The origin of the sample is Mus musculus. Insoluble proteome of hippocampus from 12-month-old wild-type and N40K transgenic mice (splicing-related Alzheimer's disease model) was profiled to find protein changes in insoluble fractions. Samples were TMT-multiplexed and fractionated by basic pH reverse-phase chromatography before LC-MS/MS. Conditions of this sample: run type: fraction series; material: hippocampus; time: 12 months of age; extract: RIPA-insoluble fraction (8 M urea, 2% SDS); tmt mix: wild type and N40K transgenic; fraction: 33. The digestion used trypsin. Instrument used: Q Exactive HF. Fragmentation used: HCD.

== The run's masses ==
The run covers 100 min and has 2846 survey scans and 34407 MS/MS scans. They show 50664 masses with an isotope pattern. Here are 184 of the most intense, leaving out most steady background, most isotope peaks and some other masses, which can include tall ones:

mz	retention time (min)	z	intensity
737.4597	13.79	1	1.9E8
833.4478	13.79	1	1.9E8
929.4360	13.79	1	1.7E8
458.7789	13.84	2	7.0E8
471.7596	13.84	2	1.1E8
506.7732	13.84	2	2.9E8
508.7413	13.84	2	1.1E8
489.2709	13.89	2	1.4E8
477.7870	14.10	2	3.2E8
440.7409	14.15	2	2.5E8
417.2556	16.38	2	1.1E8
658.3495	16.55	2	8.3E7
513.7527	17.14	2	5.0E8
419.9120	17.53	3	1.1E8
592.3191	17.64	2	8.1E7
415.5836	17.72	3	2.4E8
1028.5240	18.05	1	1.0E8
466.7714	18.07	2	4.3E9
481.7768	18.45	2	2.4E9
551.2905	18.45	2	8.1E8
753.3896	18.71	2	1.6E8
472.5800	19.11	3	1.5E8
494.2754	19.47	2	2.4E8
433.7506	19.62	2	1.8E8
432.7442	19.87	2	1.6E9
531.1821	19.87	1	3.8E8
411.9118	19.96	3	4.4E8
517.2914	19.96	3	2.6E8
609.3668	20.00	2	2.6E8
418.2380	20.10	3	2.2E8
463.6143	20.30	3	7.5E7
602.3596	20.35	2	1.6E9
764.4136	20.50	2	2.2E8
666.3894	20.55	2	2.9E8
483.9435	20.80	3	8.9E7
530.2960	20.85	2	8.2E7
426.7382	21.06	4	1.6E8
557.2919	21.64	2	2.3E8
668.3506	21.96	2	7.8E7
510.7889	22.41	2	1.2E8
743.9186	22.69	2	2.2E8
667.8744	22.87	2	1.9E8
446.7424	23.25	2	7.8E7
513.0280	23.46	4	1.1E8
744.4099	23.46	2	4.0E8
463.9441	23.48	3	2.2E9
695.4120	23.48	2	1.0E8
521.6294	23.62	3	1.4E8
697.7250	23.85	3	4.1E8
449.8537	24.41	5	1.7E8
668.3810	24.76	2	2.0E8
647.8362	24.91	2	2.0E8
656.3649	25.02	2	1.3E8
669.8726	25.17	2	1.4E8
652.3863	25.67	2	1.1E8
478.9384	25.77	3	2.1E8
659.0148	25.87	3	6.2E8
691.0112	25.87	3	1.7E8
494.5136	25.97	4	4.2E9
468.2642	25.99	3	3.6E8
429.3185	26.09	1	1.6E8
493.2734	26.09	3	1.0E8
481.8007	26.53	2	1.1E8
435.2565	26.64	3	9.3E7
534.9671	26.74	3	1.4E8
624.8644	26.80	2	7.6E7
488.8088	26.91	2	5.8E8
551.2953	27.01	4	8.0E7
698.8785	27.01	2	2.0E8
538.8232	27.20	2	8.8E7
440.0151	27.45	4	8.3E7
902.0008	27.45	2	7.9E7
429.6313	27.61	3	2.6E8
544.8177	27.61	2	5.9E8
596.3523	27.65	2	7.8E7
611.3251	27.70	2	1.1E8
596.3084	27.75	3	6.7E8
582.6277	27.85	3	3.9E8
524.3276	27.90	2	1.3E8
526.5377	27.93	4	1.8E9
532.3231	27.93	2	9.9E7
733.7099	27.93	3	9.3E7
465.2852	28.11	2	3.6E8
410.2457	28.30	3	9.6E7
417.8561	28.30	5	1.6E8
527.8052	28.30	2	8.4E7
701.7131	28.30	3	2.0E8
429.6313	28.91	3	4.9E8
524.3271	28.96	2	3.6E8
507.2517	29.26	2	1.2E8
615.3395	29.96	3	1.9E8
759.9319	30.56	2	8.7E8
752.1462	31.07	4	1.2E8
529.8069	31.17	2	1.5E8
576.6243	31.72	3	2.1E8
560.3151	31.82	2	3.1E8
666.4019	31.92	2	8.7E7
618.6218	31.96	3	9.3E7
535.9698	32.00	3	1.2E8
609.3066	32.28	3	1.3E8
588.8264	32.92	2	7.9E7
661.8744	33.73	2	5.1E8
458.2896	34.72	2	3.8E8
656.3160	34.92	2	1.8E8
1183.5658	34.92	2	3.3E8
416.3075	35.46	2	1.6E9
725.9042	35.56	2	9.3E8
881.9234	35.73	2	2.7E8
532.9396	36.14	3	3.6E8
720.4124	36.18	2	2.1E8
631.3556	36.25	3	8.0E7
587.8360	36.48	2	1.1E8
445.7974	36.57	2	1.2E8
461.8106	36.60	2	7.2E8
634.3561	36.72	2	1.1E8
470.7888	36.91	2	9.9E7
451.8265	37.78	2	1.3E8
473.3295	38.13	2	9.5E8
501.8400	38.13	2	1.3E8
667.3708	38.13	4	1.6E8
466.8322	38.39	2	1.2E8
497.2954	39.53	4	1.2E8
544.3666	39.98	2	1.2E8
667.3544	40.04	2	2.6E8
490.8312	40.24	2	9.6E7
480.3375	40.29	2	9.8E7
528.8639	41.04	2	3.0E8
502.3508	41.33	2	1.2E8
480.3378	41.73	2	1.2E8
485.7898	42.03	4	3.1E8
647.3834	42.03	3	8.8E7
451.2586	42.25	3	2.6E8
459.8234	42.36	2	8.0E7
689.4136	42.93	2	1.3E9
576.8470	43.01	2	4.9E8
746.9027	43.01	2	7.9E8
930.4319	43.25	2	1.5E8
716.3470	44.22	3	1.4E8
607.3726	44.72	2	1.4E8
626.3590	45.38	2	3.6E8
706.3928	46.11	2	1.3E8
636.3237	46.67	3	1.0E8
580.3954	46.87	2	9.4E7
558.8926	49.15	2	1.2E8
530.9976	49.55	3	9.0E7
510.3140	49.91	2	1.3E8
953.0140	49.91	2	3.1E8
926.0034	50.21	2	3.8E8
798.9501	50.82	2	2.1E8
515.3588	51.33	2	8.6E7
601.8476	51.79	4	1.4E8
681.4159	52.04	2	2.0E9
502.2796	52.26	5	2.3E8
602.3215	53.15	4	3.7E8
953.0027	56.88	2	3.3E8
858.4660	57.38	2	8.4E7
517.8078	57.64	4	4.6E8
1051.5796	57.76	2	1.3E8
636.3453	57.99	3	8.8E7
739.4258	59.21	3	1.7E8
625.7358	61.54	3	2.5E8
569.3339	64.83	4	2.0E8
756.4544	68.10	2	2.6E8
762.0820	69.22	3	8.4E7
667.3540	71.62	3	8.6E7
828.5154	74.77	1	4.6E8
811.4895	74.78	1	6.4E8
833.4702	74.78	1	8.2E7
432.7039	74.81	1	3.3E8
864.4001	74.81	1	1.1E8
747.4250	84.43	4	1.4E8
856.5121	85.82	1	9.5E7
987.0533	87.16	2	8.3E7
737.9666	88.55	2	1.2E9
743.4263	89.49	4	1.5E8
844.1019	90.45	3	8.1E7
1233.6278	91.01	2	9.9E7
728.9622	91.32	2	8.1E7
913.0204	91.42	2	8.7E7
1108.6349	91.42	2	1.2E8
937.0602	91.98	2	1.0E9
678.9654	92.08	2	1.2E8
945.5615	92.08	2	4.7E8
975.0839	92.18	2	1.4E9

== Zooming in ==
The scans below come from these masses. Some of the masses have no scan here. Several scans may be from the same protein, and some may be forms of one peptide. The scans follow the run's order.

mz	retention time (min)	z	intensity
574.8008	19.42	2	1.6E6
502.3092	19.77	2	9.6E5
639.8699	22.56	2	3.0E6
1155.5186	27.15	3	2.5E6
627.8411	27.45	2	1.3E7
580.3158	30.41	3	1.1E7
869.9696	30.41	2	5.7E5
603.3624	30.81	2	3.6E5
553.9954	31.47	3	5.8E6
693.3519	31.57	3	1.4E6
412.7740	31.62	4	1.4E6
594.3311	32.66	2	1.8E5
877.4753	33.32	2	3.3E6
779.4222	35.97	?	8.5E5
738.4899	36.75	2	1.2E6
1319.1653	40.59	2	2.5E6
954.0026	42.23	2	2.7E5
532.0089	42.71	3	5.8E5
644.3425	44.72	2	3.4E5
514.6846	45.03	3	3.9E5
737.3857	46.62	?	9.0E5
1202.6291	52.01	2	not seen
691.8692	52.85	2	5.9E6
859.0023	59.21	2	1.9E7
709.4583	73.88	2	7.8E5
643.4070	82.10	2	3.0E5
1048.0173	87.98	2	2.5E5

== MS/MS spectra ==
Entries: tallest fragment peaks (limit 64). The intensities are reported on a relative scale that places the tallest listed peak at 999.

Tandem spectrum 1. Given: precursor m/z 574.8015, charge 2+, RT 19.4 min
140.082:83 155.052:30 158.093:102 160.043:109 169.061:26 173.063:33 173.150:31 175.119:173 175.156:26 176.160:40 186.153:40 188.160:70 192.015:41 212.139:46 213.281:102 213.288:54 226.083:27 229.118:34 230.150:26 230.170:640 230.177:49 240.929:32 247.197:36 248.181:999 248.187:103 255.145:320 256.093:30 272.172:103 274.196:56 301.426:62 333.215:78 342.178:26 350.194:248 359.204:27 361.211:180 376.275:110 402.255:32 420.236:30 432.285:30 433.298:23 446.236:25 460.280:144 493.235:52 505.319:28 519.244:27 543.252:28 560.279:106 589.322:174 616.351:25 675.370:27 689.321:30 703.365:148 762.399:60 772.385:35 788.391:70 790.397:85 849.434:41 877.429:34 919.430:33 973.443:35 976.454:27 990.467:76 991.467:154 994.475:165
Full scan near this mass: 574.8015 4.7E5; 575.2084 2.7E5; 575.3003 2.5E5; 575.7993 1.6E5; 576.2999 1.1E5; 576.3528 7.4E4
Peak assignments: 230.170 (intact tag), 255.145 (y2-NH3), 361.211 (b1), 589.322 (b3), 175.119 (y1), 703.365 (b4), 460.280 (b2), 560.279 (y5), 272.172 (y2), 158.093 (y1-NH3), 790.397 (b5), 333.215 (a1), 788.391 (y7), 762.399 (a5), 849.434 (a6), 772.385 (b5-H2O), 877.429 (b6), 689.321 (y6), 432.285 (a2), 543.252 (y5-NH3), 675.370 (a4), 359.204 (y3), 342.178 (y3-NH3), 446.236 (y4)
Putative peptide: (tmt)-MVENSSPR - 99%
From: Pleckstrin homology domain-containing family A member 6 (Plekha6, Q7TQG1)

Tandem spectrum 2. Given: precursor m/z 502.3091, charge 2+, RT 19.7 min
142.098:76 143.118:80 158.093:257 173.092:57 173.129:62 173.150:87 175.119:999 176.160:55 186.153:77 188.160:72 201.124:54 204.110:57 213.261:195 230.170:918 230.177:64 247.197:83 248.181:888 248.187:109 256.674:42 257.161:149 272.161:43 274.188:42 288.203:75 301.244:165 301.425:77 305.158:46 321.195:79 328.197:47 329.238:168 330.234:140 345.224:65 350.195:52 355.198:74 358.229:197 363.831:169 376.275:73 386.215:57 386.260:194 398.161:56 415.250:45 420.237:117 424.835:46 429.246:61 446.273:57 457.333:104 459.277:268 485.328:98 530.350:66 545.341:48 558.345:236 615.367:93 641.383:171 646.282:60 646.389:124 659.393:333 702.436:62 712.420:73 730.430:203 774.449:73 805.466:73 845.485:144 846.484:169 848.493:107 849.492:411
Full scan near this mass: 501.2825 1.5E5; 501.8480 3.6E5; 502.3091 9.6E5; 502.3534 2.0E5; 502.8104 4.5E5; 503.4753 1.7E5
Peak assignments: 175.119 (y1), 230.170 (intact tag), 659.393 (b4), 459.277 (b2), 158.093 (y1-NH3), 558.345 (b3), 730.430 (b5), 358.229 (b1), 641.383 (b4-H2O), 257.161 (y2-NH3), 330.234 (a1), 646.389 (y6), 712.420 (b5-H2O), 530.350 (a3), 345.224 (y3), 702.436 (a5), 429.246 (y4-NH3), 446.273 (y4), 545.341 (y5), 328.197 (y3-NH3), 272.161 (internal VTA), 274.188 (y2)
Putative peptide: (tmt)-QTVTAVR - 99%
From: Regulator of G-protein signaling 9 (Rgs9, O54828)

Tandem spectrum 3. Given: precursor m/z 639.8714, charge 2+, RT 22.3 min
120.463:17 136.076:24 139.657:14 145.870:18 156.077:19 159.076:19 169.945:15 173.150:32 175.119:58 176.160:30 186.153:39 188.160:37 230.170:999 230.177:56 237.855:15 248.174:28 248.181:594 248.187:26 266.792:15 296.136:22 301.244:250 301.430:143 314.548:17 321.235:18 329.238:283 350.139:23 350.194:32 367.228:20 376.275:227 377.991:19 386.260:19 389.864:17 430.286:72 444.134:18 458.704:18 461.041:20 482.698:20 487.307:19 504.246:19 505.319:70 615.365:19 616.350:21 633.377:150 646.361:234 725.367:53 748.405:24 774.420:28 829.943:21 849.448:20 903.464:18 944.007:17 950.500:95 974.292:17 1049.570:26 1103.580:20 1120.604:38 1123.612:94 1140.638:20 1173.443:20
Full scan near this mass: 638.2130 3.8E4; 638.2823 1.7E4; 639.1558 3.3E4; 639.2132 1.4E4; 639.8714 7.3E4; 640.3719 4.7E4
Peak assignments: 230.170 (intact tag), 329.238 (b1), 301.244 (a1), 646.361 (b4), 376.275 (y1), 633.377 (y3), 950.500 (y6), 430.286 (b2), 505.319 (y2), 774.420 (b5), 748.405 (y4), 616.350 (y3-NH3), 849.448 (y5), 615.365 (y3-H2O), 487.307 (y2-H2O), 903.464 (b6)
Putative peptide: (tmt)-VTTDQEK(tmt) - 99%
From: Microtubule-associated protein 2 (Map2, P20357)

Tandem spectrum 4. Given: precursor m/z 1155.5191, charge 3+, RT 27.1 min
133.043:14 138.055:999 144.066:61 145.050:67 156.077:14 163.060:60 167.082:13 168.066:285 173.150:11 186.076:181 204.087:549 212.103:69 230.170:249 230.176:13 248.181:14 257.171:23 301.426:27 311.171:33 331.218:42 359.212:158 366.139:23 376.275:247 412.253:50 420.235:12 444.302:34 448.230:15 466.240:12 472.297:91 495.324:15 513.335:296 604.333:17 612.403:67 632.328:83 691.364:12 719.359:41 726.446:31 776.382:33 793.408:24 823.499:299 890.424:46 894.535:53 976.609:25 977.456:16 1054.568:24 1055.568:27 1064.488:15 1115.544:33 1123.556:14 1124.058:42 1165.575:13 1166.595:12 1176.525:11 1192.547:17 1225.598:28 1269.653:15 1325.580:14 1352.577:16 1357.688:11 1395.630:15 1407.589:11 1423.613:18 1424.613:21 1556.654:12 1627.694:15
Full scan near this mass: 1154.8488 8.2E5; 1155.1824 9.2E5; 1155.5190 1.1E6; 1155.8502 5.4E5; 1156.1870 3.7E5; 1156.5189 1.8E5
Peak assignments: nothing assigned
Putative peptide: unknown

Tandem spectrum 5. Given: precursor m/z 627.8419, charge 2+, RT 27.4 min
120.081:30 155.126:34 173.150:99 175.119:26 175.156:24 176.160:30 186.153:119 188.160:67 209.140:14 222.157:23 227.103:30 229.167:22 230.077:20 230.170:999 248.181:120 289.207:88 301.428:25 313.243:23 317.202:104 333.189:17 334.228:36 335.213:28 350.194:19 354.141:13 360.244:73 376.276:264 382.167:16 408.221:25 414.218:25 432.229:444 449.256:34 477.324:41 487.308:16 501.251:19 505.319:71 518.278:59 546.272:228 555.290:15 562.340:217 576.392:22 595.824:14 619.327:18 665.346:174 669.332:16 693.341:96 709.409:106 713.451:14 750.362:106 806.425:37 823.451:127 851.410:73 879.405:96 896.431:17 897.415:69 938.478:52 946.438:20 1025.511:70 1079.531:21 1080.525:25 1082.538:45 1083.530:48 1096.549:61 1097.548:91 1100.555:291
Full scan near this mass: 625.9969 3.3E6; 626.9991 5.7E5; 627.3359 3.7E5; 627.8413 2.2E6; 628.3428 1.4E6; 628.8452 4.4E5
Peak assignments: 230.170 (intact tag), 432.229 (b2), 376.276 (y1), 546.272 (b3), 562.340 (y3), 665.346 (a4), 823.451 (y5), 709.409 (y4), 750.362 (b5), 317.202 (b1), 879.405 (b6), 693.341 (b4), 289.207 (a1), 851.410 (a6), 505.319 (y2), 518.278 (a3), 938.478 (y6), 806.425 (y5-NH3), 120.081 (immonium F), 414.218 (b2-H2O), 230.077 (internal DN), 619.327 (parent-NH3^2), 487.308 (y2-H2O)
Putative peptide: (tmt)-SDNFGEK(tmt) - 99%
From: Calretinin (Calb2, Q08331)

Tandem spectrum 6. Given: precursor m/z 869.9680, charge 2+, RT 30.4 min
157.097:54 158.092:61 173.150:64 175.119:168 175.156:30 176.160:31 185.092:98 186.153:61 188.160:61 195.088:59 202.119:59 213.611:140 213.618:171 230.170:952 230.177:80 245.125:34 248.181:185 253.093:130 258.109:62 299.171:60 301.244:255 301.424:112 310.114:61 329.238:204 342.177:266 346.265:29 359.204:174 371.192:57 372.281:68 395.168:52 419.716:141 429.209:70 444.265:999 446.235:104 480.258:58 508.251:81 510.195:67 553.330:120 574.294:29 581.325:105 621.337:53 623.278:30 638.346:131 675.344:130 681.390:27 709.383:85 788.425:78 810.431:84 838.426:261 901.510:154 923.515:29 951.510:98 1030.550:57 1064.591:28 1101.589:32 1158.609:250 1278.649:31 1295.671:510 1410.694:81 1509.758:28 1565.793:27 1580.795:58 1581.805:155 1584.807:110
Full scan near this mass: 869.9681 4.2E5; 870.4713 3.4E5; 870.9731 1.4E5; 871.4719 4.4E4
Peak assignments: 444.265 (b2), 230.170 (intact tag), 1295.671 (y12), 342.177 (y3-NH3), 838.426 (b6), 301.244 (a1), 1158.609 (y11), 329.238 (b1), 359.204 (y3), 175.119 (y1), 901.510 (y8), 638.346 (b4), 253.093 (internal DH), 675.344 (y6), 553.330 (a3), 581.325 (b3), 446.235 (y4), 185.092 (internal SP), 951.510 (b7), 709.383 (b5), 810.431 (a6), 1410.694 (y13), 788.425 (y7), 429.209 (y4-NH3), 258.109 (internal GAE), 310.114 (internal DHG), 158.092 (y1-NH3), 195.088 (internal HG), 1030.550 (y9), 371.192 (internal GAEI), 157.097 (internal SP-CO), 395.168 (internal HGAE), 245.125 (y2-NH3), 1101.589 (y10), 1278.649 (y12-NH3), 574.294 (y5), 923.515 (a7), 1064.591 (b8), 681.390 (a5)
Putative peptide: (tmt)-VDHGAEIITQSPSR - 99%
From: Microtubule-associated protein 2 (Map2, P20357)

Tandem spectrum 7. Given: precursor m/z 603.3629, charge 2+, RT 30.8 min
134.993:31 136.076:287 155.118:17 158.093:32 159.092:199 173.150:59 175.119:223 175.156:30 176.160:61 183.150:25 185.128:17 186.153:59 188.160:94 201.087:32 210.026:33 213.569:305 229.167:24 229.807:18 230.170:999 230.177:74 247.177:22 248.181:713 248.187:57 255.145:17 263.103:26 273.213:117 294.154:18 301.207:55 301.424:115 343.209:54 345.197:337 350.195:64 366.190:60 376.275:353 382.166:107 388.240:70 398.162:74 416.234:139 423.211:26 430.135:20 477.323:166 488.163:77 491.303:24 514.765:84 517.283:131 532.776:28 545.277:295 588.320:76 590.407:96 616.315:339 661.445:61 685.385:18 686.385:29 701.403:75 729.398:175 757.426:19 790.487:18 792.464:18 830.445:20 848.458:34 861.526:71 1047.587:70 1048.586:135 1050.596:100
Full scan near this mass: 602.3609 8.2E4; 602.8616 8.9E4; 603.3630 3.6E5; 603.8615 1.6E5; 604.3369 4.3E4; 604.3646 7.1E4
Peak assignments: 230.170 (intact tag), 376.275 (y1), 616.315 (b4), 345.197 (b1), 545.277 (b3), 729.398 (b5), 477.323 (y2), 416.234 (b2), 517.283 (a3), 590.407 (y3), 588.320 (a4), 701.403 (a5), 861.526 (y6), 388.240 (a2), 661.445 (y4), 830.445 (b6), 790.487 (y5)
Putative peptide: (tmt)-DAEALTK(tmt) - 99%
From: Cleavage and polyadenylation specificity factor subunit 1 (Cpsf1, Q9EPU4)

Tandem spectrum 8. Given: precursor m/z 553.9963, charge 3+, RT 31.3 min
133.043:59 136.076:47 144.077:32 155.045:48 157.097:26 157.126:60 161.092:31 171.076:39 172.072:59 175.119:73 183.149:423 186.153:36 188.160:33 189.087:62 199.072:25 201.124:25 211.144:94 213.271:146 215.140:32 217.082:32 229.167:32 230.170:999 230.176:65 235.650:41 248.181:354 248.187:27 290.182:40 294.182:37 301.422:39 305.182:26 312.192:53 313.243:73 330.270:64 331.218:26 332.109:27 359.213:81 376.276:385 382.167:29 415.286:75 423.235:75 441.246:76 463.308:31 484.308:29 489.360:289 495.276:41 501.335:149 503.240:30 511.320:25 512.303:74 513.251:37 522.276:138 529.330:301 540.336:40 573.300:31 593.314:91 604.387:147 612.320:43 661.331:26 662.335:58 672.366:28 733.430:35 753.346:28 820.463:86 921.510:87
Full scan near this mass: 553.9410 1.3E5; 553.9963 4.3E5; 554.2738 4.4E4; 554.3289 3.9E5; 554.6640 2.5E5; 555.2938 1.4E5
Peak assignments: 230.170 (intact tag), 376.276 (y1), 529.330 (b3), 489.360 (y2), 501.335 (a3), 604.387 (y3), 921.510 (y6), 820.463 (y5), 512.303 (b3-NH3), 172.072 (b2), 312.192 (internal PIT), 155.045 (b2-NH3), 294.182 (y3-NH3^2), 733.430 (y4), 144.077 (a2), 332.109 (internal SED), 305.182 (b4-NH3^2), 511.320 (b3-H2O)
Putative peptide: NGK(tmt)PITSEDIK(tmt) - 99%
From: ATP-dependent 6-phosphofructokinase, muscle type (Pfkm, P47857)

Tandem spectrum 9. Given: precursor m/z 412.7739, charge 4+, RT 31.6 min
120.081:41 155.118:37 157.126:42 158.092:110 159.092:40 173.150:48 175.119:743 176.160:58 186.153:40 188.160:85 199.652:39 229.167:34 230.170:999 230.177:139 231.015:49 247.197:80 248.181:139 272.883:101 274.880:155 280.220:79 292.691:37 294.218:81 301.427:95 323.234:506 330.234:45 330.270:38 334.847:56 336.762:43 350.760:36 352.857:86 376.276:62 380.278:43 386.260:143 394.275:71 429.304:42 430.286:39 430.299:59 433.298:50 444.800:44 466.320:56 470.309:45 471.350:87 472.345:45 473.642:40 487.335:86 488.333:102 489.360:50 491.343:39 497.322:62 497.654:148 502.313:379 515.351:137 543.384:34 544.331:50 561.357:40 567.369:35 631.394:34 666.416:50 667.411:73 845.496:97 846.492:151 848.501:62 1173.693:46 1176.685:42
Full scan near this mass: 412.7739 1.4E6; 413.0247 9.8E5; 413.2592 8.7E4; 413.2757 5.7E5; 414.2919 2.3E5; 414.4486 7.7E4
Peak assignments: 230.170 (intact tag), 175.119 (y1), 323.234 (y3^2), 502.313 (b5^2), 515.351 (y2-NH3), 158.092 (y1-NH3), 294.218 (b1^2), 394.275 (b3^2), 444.800 (b4^2), 350.760 (b2^2)
Putative peptide: (tmt)-K(tmt)LSTDLK(tmt)R - 99%
From: Arf-GAP with GTPase, ANK repeat and PH domain-containing protein 3 (Agap3, Q8VHH5)

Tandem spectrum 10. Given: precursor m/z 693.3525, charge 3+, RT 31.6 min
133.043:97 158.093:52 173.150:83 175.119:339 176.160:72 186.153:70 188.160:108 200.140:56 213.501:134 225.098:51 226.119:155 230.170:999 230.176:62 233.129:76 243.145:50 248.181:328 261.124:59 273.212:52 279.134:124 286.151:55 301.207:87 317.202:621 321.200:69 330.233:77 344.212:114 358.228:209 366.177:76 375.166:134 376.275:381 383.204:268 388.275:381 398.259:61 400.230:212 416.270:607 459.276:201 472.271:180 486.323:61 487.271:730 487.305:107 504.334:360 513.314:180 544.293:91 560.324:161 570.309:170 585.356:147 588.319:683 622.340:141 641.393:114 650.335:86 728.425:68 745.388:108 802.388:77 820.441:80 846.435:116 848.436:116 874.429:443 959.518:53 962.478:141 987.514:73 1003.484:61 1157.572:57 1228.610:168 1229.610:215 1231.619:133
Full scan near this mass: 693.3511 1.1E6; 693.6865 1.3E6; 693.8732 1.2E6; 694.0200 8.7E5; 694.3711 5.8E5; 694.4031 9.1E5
Peak assignments: 230.170 (intact tag), 487.271 (b3), 588.319 (b4), 376.275 (y1), 504.334 (y2), 358.228 (b2), 459.276 (a3), 570.309 (b4-H2O), 560.324 (a4), 962.478 (b7), 375.166 (internal PYN), 848.436 (b6), 641.393 (y3), 487.305 (y2-NH3), 133.043 (immonium C(cam)), 301.207 (b1), 820.441 (a6), 330.233 (a2), 321.200 (y3^2), 728.425 (y4), 1003.484 (y6), 486.323 (y2-H2O), 273.212 (a1)
Putative peptide: (tmt)-AGETPYNIDC(cam)SHQK(tmt) - 99%
From: Kinase D-interacting substrate of 220 kDa (Kidins220, E9Q9B7)

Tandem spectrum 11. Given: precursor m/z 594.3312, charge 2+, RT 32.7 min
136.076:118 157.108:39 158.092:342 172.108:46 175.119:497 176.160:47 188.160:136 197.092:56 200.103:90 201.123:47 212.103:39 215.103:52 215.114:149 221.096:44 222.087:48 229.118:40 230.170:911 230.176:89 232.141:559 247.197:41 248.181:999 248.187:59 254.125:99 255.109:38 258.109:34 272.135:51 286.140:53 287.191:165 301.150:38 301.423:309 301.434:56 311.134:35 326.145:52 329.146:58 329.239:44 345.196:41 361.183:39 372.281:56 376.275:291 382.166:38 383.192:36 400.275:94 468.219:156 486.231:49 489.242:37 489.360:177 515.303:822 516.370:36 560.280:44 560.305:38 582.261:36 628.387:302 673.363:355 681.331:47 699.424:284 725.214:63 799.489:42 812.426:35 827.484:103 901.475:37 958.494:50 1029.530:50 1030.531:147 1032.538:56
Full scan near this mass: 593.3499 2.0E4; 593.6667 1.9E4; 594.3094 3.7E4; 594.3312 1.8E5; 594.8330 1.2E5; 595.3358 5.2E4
Peak assignments: 230.170 (intact tag), 515.303 (b3), 232.141 (y2), 175.119 (y1), 673.363 (y6), 158.092 (y1-NH3), 628.387 (b4), 699.424 (b5), 287.191 (b1), 215.114 (y2-NH3), 827.484 (b6), 400.275 (b2), 200.103 (internal AQ), 329.146 (internal AQE), 372.281 (a2), 201.123 (internal LD-CO), 172.108 (internal AQ-CO), 560.280 (y5), 799.489 (a6), 229.118 (internal LD), 361.183 (y3), 157.108 (y1-H2O), 489.242 (y4), 901.475 (y8), 311.134 (internal AQE-H2O), 258.109 (internal QE)
Putative peptide: (tmt)-GLDIAQEGR - 99%
From: MKIAA0218 protein (Tatdn2, Q571H2)

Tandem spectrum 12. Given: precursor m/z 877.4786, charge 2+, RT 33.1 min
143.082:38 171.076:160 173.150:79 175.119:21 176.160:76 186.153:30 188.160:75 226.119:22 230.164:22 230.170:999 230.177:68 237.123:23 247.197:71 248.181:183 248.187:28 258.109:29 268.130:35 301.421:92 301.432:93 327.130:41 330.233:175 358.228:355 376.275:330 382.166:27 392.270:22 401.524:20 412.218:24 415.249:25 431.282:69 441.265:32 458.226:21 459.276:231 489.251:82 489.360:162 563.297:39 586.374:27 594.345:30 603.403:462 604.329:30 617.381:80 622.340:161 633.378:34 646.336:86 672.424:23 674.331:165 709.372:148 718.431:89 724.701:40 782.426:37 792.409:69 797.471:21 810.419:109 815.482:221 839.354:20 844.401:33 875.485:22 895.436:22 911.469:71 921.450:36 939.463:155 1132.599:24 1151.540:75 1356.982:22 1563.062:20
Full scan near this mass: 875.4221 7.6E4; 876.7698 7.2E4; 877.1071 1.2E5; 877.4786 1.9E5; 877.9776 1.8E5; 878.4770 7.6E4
Peak assignments: 230.170 (intact tag), 603.403 (y3), 358.228 (b1), 376.275 (y1), 459.276 (b2), 815.482 (y5), 330.233 (a1), 489.360 (y2), 622.340 (b3), 939.463 (b6), 709.372 (b4), 810.419 (b5), 718.431 (y4), 1151.540 (b8), 911.469 (a6), 431.282 (a2), 792.409 (b5-H2O), 327.130 (internal PN(deam)N), 782.426 (a5), 921.450 (b6-H2O), 441.265 (b2-H2O), 604.329 (b3-H2O), 594.345 (a3), 586.374 (y3-NH3), 1132.599 (y8)
Putative peptide: (tmt)-QTYSTEPN(deam)NLK(tmt) - 99%
From: Large ribosomal subunit protein eL28 (Rpl28, P41105)

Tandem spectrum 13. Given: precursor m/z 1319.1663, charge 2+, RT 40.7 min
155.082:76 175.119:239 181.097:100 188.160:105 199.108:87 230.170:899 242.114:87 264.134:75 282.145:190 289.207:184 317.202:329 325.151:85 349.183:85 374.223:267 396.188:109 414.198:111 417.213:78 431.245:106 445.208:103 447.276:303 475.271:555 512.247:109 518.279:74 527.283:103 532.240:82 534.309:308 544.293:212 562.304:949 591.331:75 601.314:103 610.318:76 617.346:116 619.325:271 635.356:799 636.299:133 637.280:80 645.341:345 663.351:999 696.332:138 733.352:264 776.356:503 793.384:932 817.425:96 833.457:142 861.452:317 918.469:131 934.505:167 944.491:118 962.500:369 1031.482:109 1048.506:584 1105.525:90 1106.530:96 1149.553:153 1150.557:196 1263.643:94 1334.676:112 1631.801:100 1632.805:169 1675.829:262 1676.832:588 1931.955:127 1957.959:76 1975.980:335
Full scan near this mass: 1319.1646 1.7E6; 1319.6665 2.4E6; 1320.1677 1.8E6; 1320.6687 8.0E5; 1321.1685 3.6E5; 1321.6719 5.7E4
Peak assignments: 663.351 (b5), 562.304 (b4), 793.384 (y7), 230.170 (intact tag), 635.356 (a5), 1048.506 (y10), 475.271 (b3), 776.356 (y7-NH3), 962.500 (b8), 645.341 (b5-H2O), 317.202 (b1), 861.452 (b7), 534.309 (a4), 447.276 (a3), 374.223 (b2), 1675.829 (y17), 175.119 (y1), 544.293 (b4-H2O), 1150.557 (y11+i), 282.145 (internal PPS), 289.207 (a1), 934.505 (a8), 1149.553 (y11), 833.457 (a7), 696.332 (y6), 944.491 (b8-H2O), 414.198 (internal PGSTA), 1031.482 (y10-NH3), 512.247 (y4), 527.283 (internal PGSTAI), 445.208 (internal PPSY), 181.097 (internal TP-H2O), 242.114 (internal PGS), 199.108 (internal TP), 349.183 (y3), 532.240 (internal PPSYS), 1957.959 (y20-NH3), 155.082 (internal PG), 264.134 (internal PPS-H2O)
Putative peptide: (tmt)-SGTSTPTTPGSTAITPGTPPSYSSR - 99%
From: Microtubule-associated protein 2 (Map2, P20357)

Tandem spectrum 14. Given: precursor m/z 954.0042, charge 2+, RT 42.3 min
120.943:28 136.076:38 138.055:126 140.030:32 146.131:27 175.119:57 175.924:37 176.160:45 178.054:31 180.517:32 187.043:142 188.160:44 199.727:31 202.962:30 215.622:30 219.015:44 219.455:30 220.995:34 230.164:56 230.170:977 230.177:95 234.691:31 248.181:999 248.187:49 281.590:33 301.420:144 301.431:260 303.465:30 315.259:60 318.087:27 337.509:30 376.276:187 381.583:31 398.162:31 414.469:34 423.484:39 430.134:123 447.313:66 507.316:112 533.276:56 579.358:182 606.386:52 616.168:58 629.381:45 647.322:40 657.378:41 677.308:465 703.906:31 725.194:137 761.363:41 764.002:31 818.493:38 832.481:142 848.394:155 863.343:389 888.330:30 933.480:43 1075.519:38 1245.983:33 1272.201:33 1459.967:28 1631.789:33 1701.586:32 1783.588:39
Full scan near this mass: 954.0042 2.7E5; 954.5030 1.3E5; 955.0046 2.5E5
Peak assignments: 230.170 (intact tag), 376.276 (y1), 848.394 (b6), 832.481 (y5), 507.316 (y2), 533.276 (b3), 606.386 (y3), 761.363 (b5), 647.322 (b4), 1075.519 (b8)
Putative peptide: (tmt)-SSENNSLNPEVMK(tmt) - 90%
From: Chromodomain Y-like protein (Cdyl, Q9WTK2)

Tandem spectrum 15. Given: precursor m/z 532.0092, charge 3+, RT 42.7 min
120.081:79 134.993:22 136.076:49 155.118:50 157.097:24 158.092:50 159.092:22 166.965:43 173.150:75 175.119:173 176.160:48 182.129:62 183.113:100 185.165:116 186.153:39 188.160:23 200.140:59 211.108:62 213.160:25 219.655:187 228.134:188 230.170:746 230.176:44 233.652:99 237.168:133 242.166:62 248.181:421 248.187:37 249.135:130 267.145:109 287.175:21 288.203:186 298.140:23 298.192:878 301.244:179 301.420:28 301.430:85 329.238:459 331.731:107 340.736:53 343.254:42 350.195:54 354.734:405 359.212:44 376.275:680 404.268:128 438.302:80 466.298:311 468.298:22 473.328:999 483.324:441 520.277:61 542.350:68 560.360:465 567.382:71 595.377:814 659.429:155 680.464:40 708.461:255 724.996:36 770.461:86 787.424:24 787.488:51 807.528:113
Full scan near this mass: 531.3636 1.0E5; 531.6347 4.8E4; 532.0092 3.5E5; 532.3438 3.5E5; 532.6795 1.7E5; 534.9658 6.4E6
Peak assignments: nothing assigned
Putative peptide: none found

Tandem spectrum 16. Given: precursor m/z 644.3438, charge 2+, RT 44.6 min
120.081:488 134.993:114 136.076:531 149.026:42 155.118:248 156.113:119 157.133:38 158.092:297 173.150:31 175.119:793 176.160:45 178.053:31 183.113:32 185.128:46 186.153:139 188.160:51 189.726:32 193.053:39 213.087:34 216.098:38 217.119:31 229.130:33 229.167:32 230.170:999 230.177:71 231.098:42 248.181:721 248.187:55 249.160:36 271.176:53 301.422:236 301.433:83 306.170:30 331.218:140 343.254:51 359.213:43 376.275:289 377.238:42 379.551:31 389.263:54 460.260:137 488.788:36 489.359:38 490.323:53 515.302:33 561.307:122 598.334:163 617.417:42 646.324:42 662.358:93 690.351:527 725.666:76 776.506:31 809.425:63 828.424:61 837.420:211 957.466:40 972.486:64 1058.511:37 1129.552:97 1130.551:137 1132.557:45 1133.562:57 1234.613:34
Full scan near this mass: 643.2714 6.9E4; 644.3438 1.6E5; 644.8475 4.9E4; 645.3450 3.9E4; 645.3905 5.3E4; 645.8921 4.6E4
Peak assignments: 230.170 (intact tag), 175.119 (y1), 136.076 (immonium Y), 690.351 (b4), 120.081 (immonium F), 158.092 (y1-NH3), 837.420 (b5), 598.334 (y4), 331.218 (b1), 460.260 (b2), 561.307 (b3), 662.358 (a4), 809.425 (a5), 828.424 (y6), 271.176 (y2-NH3), 231.098 (internal ET), 957.466 (y7), 213.087 (internal ET-H2O)
Putative peptide: (tmt)-TETEFYLR - 99%
From: Beta-mannosidase (Manba, Q8K2I4)

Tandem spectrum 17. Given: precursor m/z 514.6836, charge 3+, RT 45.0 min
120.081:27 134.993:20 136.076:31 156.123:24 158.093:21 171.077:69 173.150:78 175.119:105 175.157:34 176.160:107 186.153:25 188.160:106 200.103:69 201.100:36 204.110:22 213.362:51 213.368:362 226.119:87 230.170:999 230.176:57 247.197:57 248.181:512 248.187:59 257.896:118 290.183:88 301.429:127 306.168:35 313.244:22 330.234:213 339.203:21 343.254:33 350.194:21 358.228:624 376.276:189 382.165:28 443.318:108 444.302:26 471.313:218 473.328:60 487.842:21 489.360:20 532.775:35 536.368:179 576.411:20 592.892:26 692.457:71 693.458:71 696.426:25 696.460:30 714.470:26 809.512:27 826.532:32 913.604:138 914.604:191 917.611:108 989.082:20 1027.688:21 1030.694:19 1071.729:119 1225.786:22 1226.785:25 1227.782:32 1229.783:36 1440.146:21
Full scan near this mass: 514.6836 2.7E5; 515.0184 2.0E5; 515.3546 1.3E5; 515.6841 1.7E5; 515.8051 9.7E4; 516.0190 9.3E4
Peak assignments: 230.170 (intact tag), 358.228 (b1), 471.313 (b2), 330.234 (a1), 376.276 (y1), 536.368 (y5^2), 1071.729 (y5), 443.318 (a2), 696.460 (internal PQLK(tmt)), 809.512 (b5), 696.426 (b4), 487.842 (y4^2), 339.203 (internal IPQ)
Putative peptide: (tmt)-QIPQLK(tmt)K(tmt) - 99%
From: Serine/threonine-protein kinase mTOR (Mtor, Q9JLN9)

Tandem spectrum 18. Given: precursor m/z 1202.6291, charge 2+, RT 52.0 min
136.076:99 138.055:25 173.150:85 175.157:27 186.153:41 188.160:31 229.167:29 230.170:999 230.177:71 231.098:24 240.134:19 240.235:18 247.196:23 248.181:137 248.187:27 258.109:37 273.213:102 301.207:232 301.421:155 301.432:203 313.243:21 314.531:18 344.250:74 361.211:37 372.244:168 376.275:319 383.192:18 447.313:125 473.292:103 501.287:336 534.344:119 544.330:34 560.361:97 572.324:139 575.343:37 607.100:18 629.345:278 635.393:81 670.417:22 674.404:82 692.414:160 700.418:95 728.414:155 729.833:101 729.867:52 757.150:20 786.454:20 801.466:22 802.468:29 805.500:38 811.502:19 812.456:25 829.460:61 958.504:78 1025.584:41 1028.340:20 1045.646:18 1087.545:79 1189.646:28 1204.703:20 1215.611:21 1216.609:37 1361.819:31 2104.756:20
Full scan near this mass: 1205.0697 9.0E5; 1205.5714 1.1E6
Peak assignments: nothing assigned
Putative peptide: unknown
Several fragments fit a peptide of similar m/z: (tmt)-AAEAGVTEEQYGYLGTSAK(tmt) (2+), giving 372.244 (b2), 376.275 (y1), 447.313 (y2), 501.287 (b3), 534.344 (y3), 572.324 (b4), 629.345 (b5), 635.393 (y4), 692.414 (y5), 728.414 (b6), 805.500 (y6), 829.460 (b7), 958.504 (b8), 1025.584 (y8), 1087.545 (b9), 1215.611 (b10)

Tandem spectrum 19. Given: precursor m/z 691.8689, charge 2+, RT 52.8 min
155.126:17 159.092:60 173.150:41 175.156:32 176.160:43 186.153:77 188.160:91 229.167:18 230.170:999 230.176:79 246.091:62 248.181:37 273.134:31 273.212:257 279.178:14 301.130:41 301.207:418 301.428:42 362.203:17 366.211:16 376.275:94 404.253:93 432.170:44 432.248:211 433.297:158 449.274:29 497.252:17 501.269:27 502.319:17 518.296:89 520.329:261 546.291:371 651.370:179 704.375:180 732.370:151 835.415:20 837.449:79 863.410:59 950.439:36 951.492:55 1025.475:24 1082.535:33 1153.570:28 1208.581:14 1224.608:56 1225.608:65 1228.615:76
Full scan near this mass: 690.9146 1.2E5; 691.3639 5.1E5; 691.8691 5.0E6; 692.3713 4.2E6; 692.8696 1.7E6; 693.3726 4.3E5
Peak assignments: 230.170 (intact tag), 301.207 (b1), 546.291 (b3), 520.329 (y3), 273.212 (a1), 432.248 (b2), 704.375 (a4), 651.370 (y4), 433.297 (y2), 732.370 (b4), 376.275 (y1), 404.253 (a2), 518.296 (a3), 837.449 (y5), 246.091 (internal MN), 159.092 (immonium W), 863.410 (b5), 951.492 (y6), 432.170 (internal MNW), 301.130 (internal NW), 950.439 (b6), 1082.535 (y7), 273.134 (internal NW-CO), 835.415 (a5), 502.319 (y3-H2O)
Putative peptide: (tmt)-AMNWMSGK(tmt) - 99%
From: ATP-dependent 6-phosphofructokinase, muscle type (Pfkm, P47857)

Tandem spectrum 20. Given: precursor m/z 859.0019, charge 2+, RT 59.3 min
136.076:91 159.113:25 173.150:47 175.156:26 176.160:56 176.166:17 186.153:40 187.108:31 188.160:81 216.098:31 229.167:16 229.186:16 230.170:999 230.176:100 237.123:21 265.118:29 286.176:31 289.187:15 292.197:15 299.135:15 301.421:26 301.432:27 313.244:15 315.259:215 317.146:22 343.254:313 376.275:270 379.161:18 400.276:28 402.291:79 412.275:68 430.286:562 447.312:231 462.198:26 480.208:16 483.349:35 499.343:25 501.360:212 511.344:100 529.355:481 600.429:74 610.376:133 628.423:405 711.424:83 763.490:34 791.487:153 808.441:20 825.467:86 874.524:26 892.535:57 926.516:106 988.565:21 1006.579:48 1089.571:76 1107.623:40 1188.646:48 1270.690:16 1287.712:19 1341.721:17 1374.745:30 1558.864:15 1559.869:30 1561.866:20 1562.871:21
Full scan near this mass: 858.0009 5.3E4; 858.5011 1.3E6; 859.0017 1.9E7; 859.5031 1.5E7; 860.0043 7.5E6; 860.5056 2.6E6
Peak assignments: 230.170 (intact tag), 430.286 (b2), 529.355 (b3), 628.423 (b4), 343.254 (b1), 376.275 (y1), 447.312 (y2), 315.259 (a1), 501.360 (a3), 791.487 (b5), 610.376 (y3), 926.516 (y6), 511.344 (b3-H2O), 136.076 (immonium Y), 825.467 (y5), 711.424 (y4), 402.291 (a2), 1089.571 (y7), 600.429 (a4), 412.275 (b2-H2O), 892.535 (b6), 1188.646 (y8), 1006.579 (b7), 1107.623 (b8), 763.490 (a5), 216.098 (internal TN), 187.108 (internal SV), 286.176 (internal SVV), 1374.745 (y10), 265.118 (internal YT), 874.524 (b6-H2O), 159.113 (internal SV-CO), 317.146 (internal TNT), 237.123 (internal YT-CO), 988.565 (b7-H2O), 808.441 (y5-NH3), 1287.712 (y9), 379.161 (internal YTN), 1341.721 (b10), 480.208 (internal YTNT), 1270.690 (b9), 299.135 (internal TNT-H2O)
Putative peptide: (tmt)-LSVVYTNTYAK(tmt) - 99%
From: Disintegrin and metalloproteinase domain-containing protein 22 (Adam22, Q9R1V6)

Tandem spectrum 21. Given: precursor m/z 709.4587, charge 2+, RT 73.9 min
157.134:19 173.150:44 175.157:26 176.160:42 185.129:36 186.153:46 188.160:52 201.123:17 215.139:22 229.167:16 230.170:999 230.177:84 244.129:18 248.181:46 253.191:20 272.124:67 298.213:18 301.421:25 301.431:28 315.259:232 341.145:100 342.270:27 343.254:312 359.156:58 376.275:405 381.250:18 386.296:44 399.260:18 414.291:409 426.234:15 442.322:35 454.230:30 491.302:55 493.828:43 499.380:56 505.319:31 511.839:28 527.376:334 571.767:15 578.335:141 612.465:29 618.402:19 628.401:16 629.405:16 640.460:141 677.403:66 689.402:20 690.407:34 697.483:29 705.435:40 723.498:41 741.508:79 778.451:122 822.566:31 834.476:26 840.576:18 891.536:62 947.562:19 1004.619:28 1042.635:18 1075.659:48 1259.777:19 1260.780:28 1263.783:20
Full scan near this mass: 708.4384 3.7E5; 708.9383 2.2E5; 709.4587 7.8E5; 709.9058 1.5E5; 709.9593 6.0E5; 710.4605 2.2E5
Peak assignments: 230.170 (intact tag), 414.291 (b2), 376.275 (y1), 527.376 (b3), 343.254 (b1), 315.259 (a1), 578.335 (y3), 640.460 (b4), 778.451 (y5), 741.508 (b5), 677.403 (y4), 891.536 (y6), 499.380 (a3), 491.302 (y2), 1075.659 (y8), 386.296 (a2), 723.498 (b5-H2O), 185.129 (internal AL), 822.566 (b6-H2O), 612.465 (a4), 1004.619 (y7), 215.139 (internal IT), 157.134 (internal AL-CO), 399.260 (internal ALIT), 1042.635 (b8), 298.213 (internal ALI), 840.576 (b6), 201.123 (internal TV)
Putative peptide: (tmt)-IALITVSDK(tmt) - 99%
From: Protocadherin 9 (Pcdh9, F8VPK8)

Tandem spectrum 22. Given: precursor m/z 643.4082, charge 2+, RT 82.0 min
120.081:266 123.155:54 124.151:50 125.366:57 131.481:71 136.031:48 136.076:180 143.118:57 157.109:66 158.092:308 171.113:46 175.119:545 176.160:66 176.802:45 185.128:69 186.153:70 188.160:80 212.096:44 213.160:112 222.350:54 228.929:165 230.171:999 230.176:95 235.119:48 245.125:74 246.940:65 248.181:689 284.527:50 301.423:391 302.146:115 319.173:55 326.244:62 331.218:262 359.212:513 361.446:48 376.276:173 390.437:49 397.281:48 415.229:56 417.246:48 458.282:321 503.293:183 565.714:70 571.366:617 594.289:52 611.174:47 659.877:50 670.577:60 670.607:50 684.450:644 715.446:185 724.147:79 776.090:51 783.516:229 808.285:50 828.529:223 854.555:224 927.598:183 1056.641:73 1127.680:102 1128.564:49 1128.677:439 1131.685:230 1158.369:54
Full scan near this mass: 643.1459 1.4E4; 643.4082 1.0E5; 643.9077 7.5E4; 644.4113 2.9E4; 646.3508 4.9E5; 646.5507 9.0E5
Peak assignments: 230.171 (intact tag), 684.450 (b4), 571.366 (b3), 175.119 (y1), 359.212 (b1), 458.282 (b2), 158.092 (y1-NH3), 331.218 (a1), 783.516 (b5), 854.555 (b6), 828.529 (y8), 715.446 (y7), 503.293 (y5), 927.598 (y9), 302.146 (y3-NH3), 213.160 (internal VL), 245.125 (y2-NH3), 185.128 (internal AL), 157.109 (y1-H2O), 326.244 (internal VLL), 143.118 (internal VA-CO), 415.229 (y4-NH3), 319.173 (y3), 397.281 (internal LLVA), 171.113 (internal VA)
Putative peptide: (tmt)-EVLLVALGSR - 99%
From: Cleavage and polyadenylation specificity factor subunit 1 (Cpsf1, Q9EPU4)

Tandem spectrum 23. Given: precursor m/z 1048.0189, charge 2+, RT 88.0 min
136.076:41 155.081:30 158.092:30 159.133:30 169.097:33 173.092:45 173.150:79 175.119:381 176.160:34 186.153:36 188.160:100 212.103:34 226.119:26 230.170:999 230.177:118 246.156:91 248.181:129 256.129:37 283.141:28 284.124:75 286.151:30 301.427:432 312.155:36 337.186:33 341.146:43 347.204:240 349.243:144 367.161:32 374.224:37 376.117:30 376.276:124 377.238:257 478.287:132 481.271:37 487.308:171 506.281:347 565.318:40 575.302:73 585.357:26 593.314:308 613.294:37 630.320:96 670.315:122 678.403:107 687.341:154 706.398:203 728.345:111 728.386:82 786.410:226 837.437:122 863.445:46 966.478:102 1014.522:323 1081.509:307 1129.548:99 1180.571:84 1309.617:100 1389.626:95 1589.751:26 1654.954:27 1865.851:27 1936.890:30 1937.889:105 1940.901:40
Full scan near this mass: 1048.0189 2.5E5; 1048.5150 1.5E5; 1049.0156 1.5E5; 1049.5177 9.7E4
Peak assignments: 230.170 (intact tag), 175.119 (y1), 506.281 (b2), 1014.522 (y10), 593.314 (b3), 1081.509 (b7), 377.238 (b1), 347.204 (y3), 786.410 (y8), 706.398 (b4), 687.341 (y7), 349.243 (a1), 478.287 (a2), 837.437 (b5), 670.315 (y7-NH3), 678.403 (a4), 966.478 (b6), 1309.617 (b9), 1129.548 (y11), 630.320 (y6), 1389.626 (y13), 246.156 (y2), 1180.571 (b8), 284.124 (internal PGE), 575.302 (b3-H2O), 173.092 (internal TA), 341.146 (internal GPGE), 565.318 (a3), 613.294 (y6-NH3), 212.103 (internal GPG), 376.117 (internal MED), 155.081 (internal GP), 158.092 (y1-NH3), 1589.751 (y15)
Putative peptide: (tmt)-FESIMEDVEVGPGETAR - 99%
From: Striated muscle-specific serine/threonine-protein kinase (Speg, Q62407)

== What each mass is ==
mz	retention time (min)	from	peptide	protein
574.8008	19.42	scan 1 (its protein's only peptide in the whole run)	(tmt)-MVENSSPR	Plekha6 (rests on one peptide)
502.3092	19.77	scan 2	(tmt)-QTVTAVR	Rgs9
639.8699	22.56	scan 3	(tmt)-VTTDQEK(tmt)	Map2
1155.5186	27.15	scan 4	unlabelled	-
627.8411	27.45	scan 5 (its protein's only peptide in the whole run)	(tmt)-SDNFGEK(tmt)	Calb2 (rests on one peptide)
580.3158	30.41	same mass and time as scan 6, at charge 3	(tmt)-VDHGAEIITQSPSR	Map2
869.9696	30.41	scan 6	(tmt)-VDHGAEIITQSPSR	Map2
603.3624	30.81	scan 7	(tmt)-DAEALTK(tmt)	Cpsf1
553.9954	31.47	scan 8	NGK(tmt)PITSEDIK(tmt)	Pfkm
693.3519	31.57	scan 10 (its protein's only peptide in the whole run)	(tmt)-AGETPYNIDC(cam)SHQK(tmt)	Kidins220 (rests on one peptide)
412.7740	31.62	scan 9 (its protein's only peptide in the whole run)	(tmt)-K(tmt)LSTDLK(tmt)R	Agap3 (rests on one peptide)
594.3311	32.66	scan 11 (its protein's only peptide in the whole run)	(tmt)-GLDIAQEGR	Tatdn2 (rests on one peptide)
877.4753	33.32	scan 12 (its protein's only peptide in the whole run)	(tmt)-QTYSTEPN(deam)NLK(tmt)	Rpl28 (rests on one peptide)
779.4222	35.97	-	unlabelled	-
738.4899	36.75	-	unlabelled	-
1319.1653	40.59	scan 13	(tmt)-SGTSTPTTPGSTAITPGTPPSYSSR	Map2
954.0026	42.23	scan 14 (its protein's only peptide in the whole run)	(tmt)-SSENNSLNPEVMK(tmt)	Cdyl (rests on one peptide)
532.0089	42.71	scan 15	unlabelled	-
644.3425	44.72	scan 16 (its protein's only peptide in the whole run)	(tmt)-TETEFYLR	Manba (rests on one peptide)
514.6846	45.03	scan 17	(tmt)-QIPQLK(tmt)K(tmt)	Mtor
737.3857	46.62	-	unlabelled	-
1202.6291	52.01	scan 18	unlabelled	-
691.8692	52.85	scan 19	(tmt)-AMNWMSGK(tmt)	Pfkm
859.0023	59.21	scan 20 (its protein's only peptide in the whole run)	(tmt)-LSVVYTNTYAK(tmt)	Adam22 (rests on one peptide)
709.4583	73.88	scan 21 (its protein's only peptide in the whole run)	(tmt)-IALITVSDK(tmt)	Pcdh9 (rests on one peptide)
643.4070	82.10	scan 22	(tmt)-EVLLVALGSR	Cpsf1
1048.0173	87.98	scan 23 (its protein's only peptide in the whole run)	(tmt)-FESIMEDVEVGPGETAR	Speg (rests on one peptide)

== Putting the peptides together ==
- Scans 3, 6 and 13: 3 peptides of Microtubule-associated protein 2 (Map2, P20357). These scans cover residues 412-418, 1592-1616 and 1773-1786 of its 1828 residues.
- Scans 7 and 22: 2 peptides of Cleavage and polyadenylation specificity factor subunit 1 (Cpsf1, Q9EPU4). These scans cover residues 46-52 and 846-855 of its 1441 residues.
- Scans 8 and 19: 2 peptides of ATP-dependent 6-phosphofructokinase, muscle type (Pfkm, P47857). These scans cover residues 270-280 and 683-690 of its 780 residues.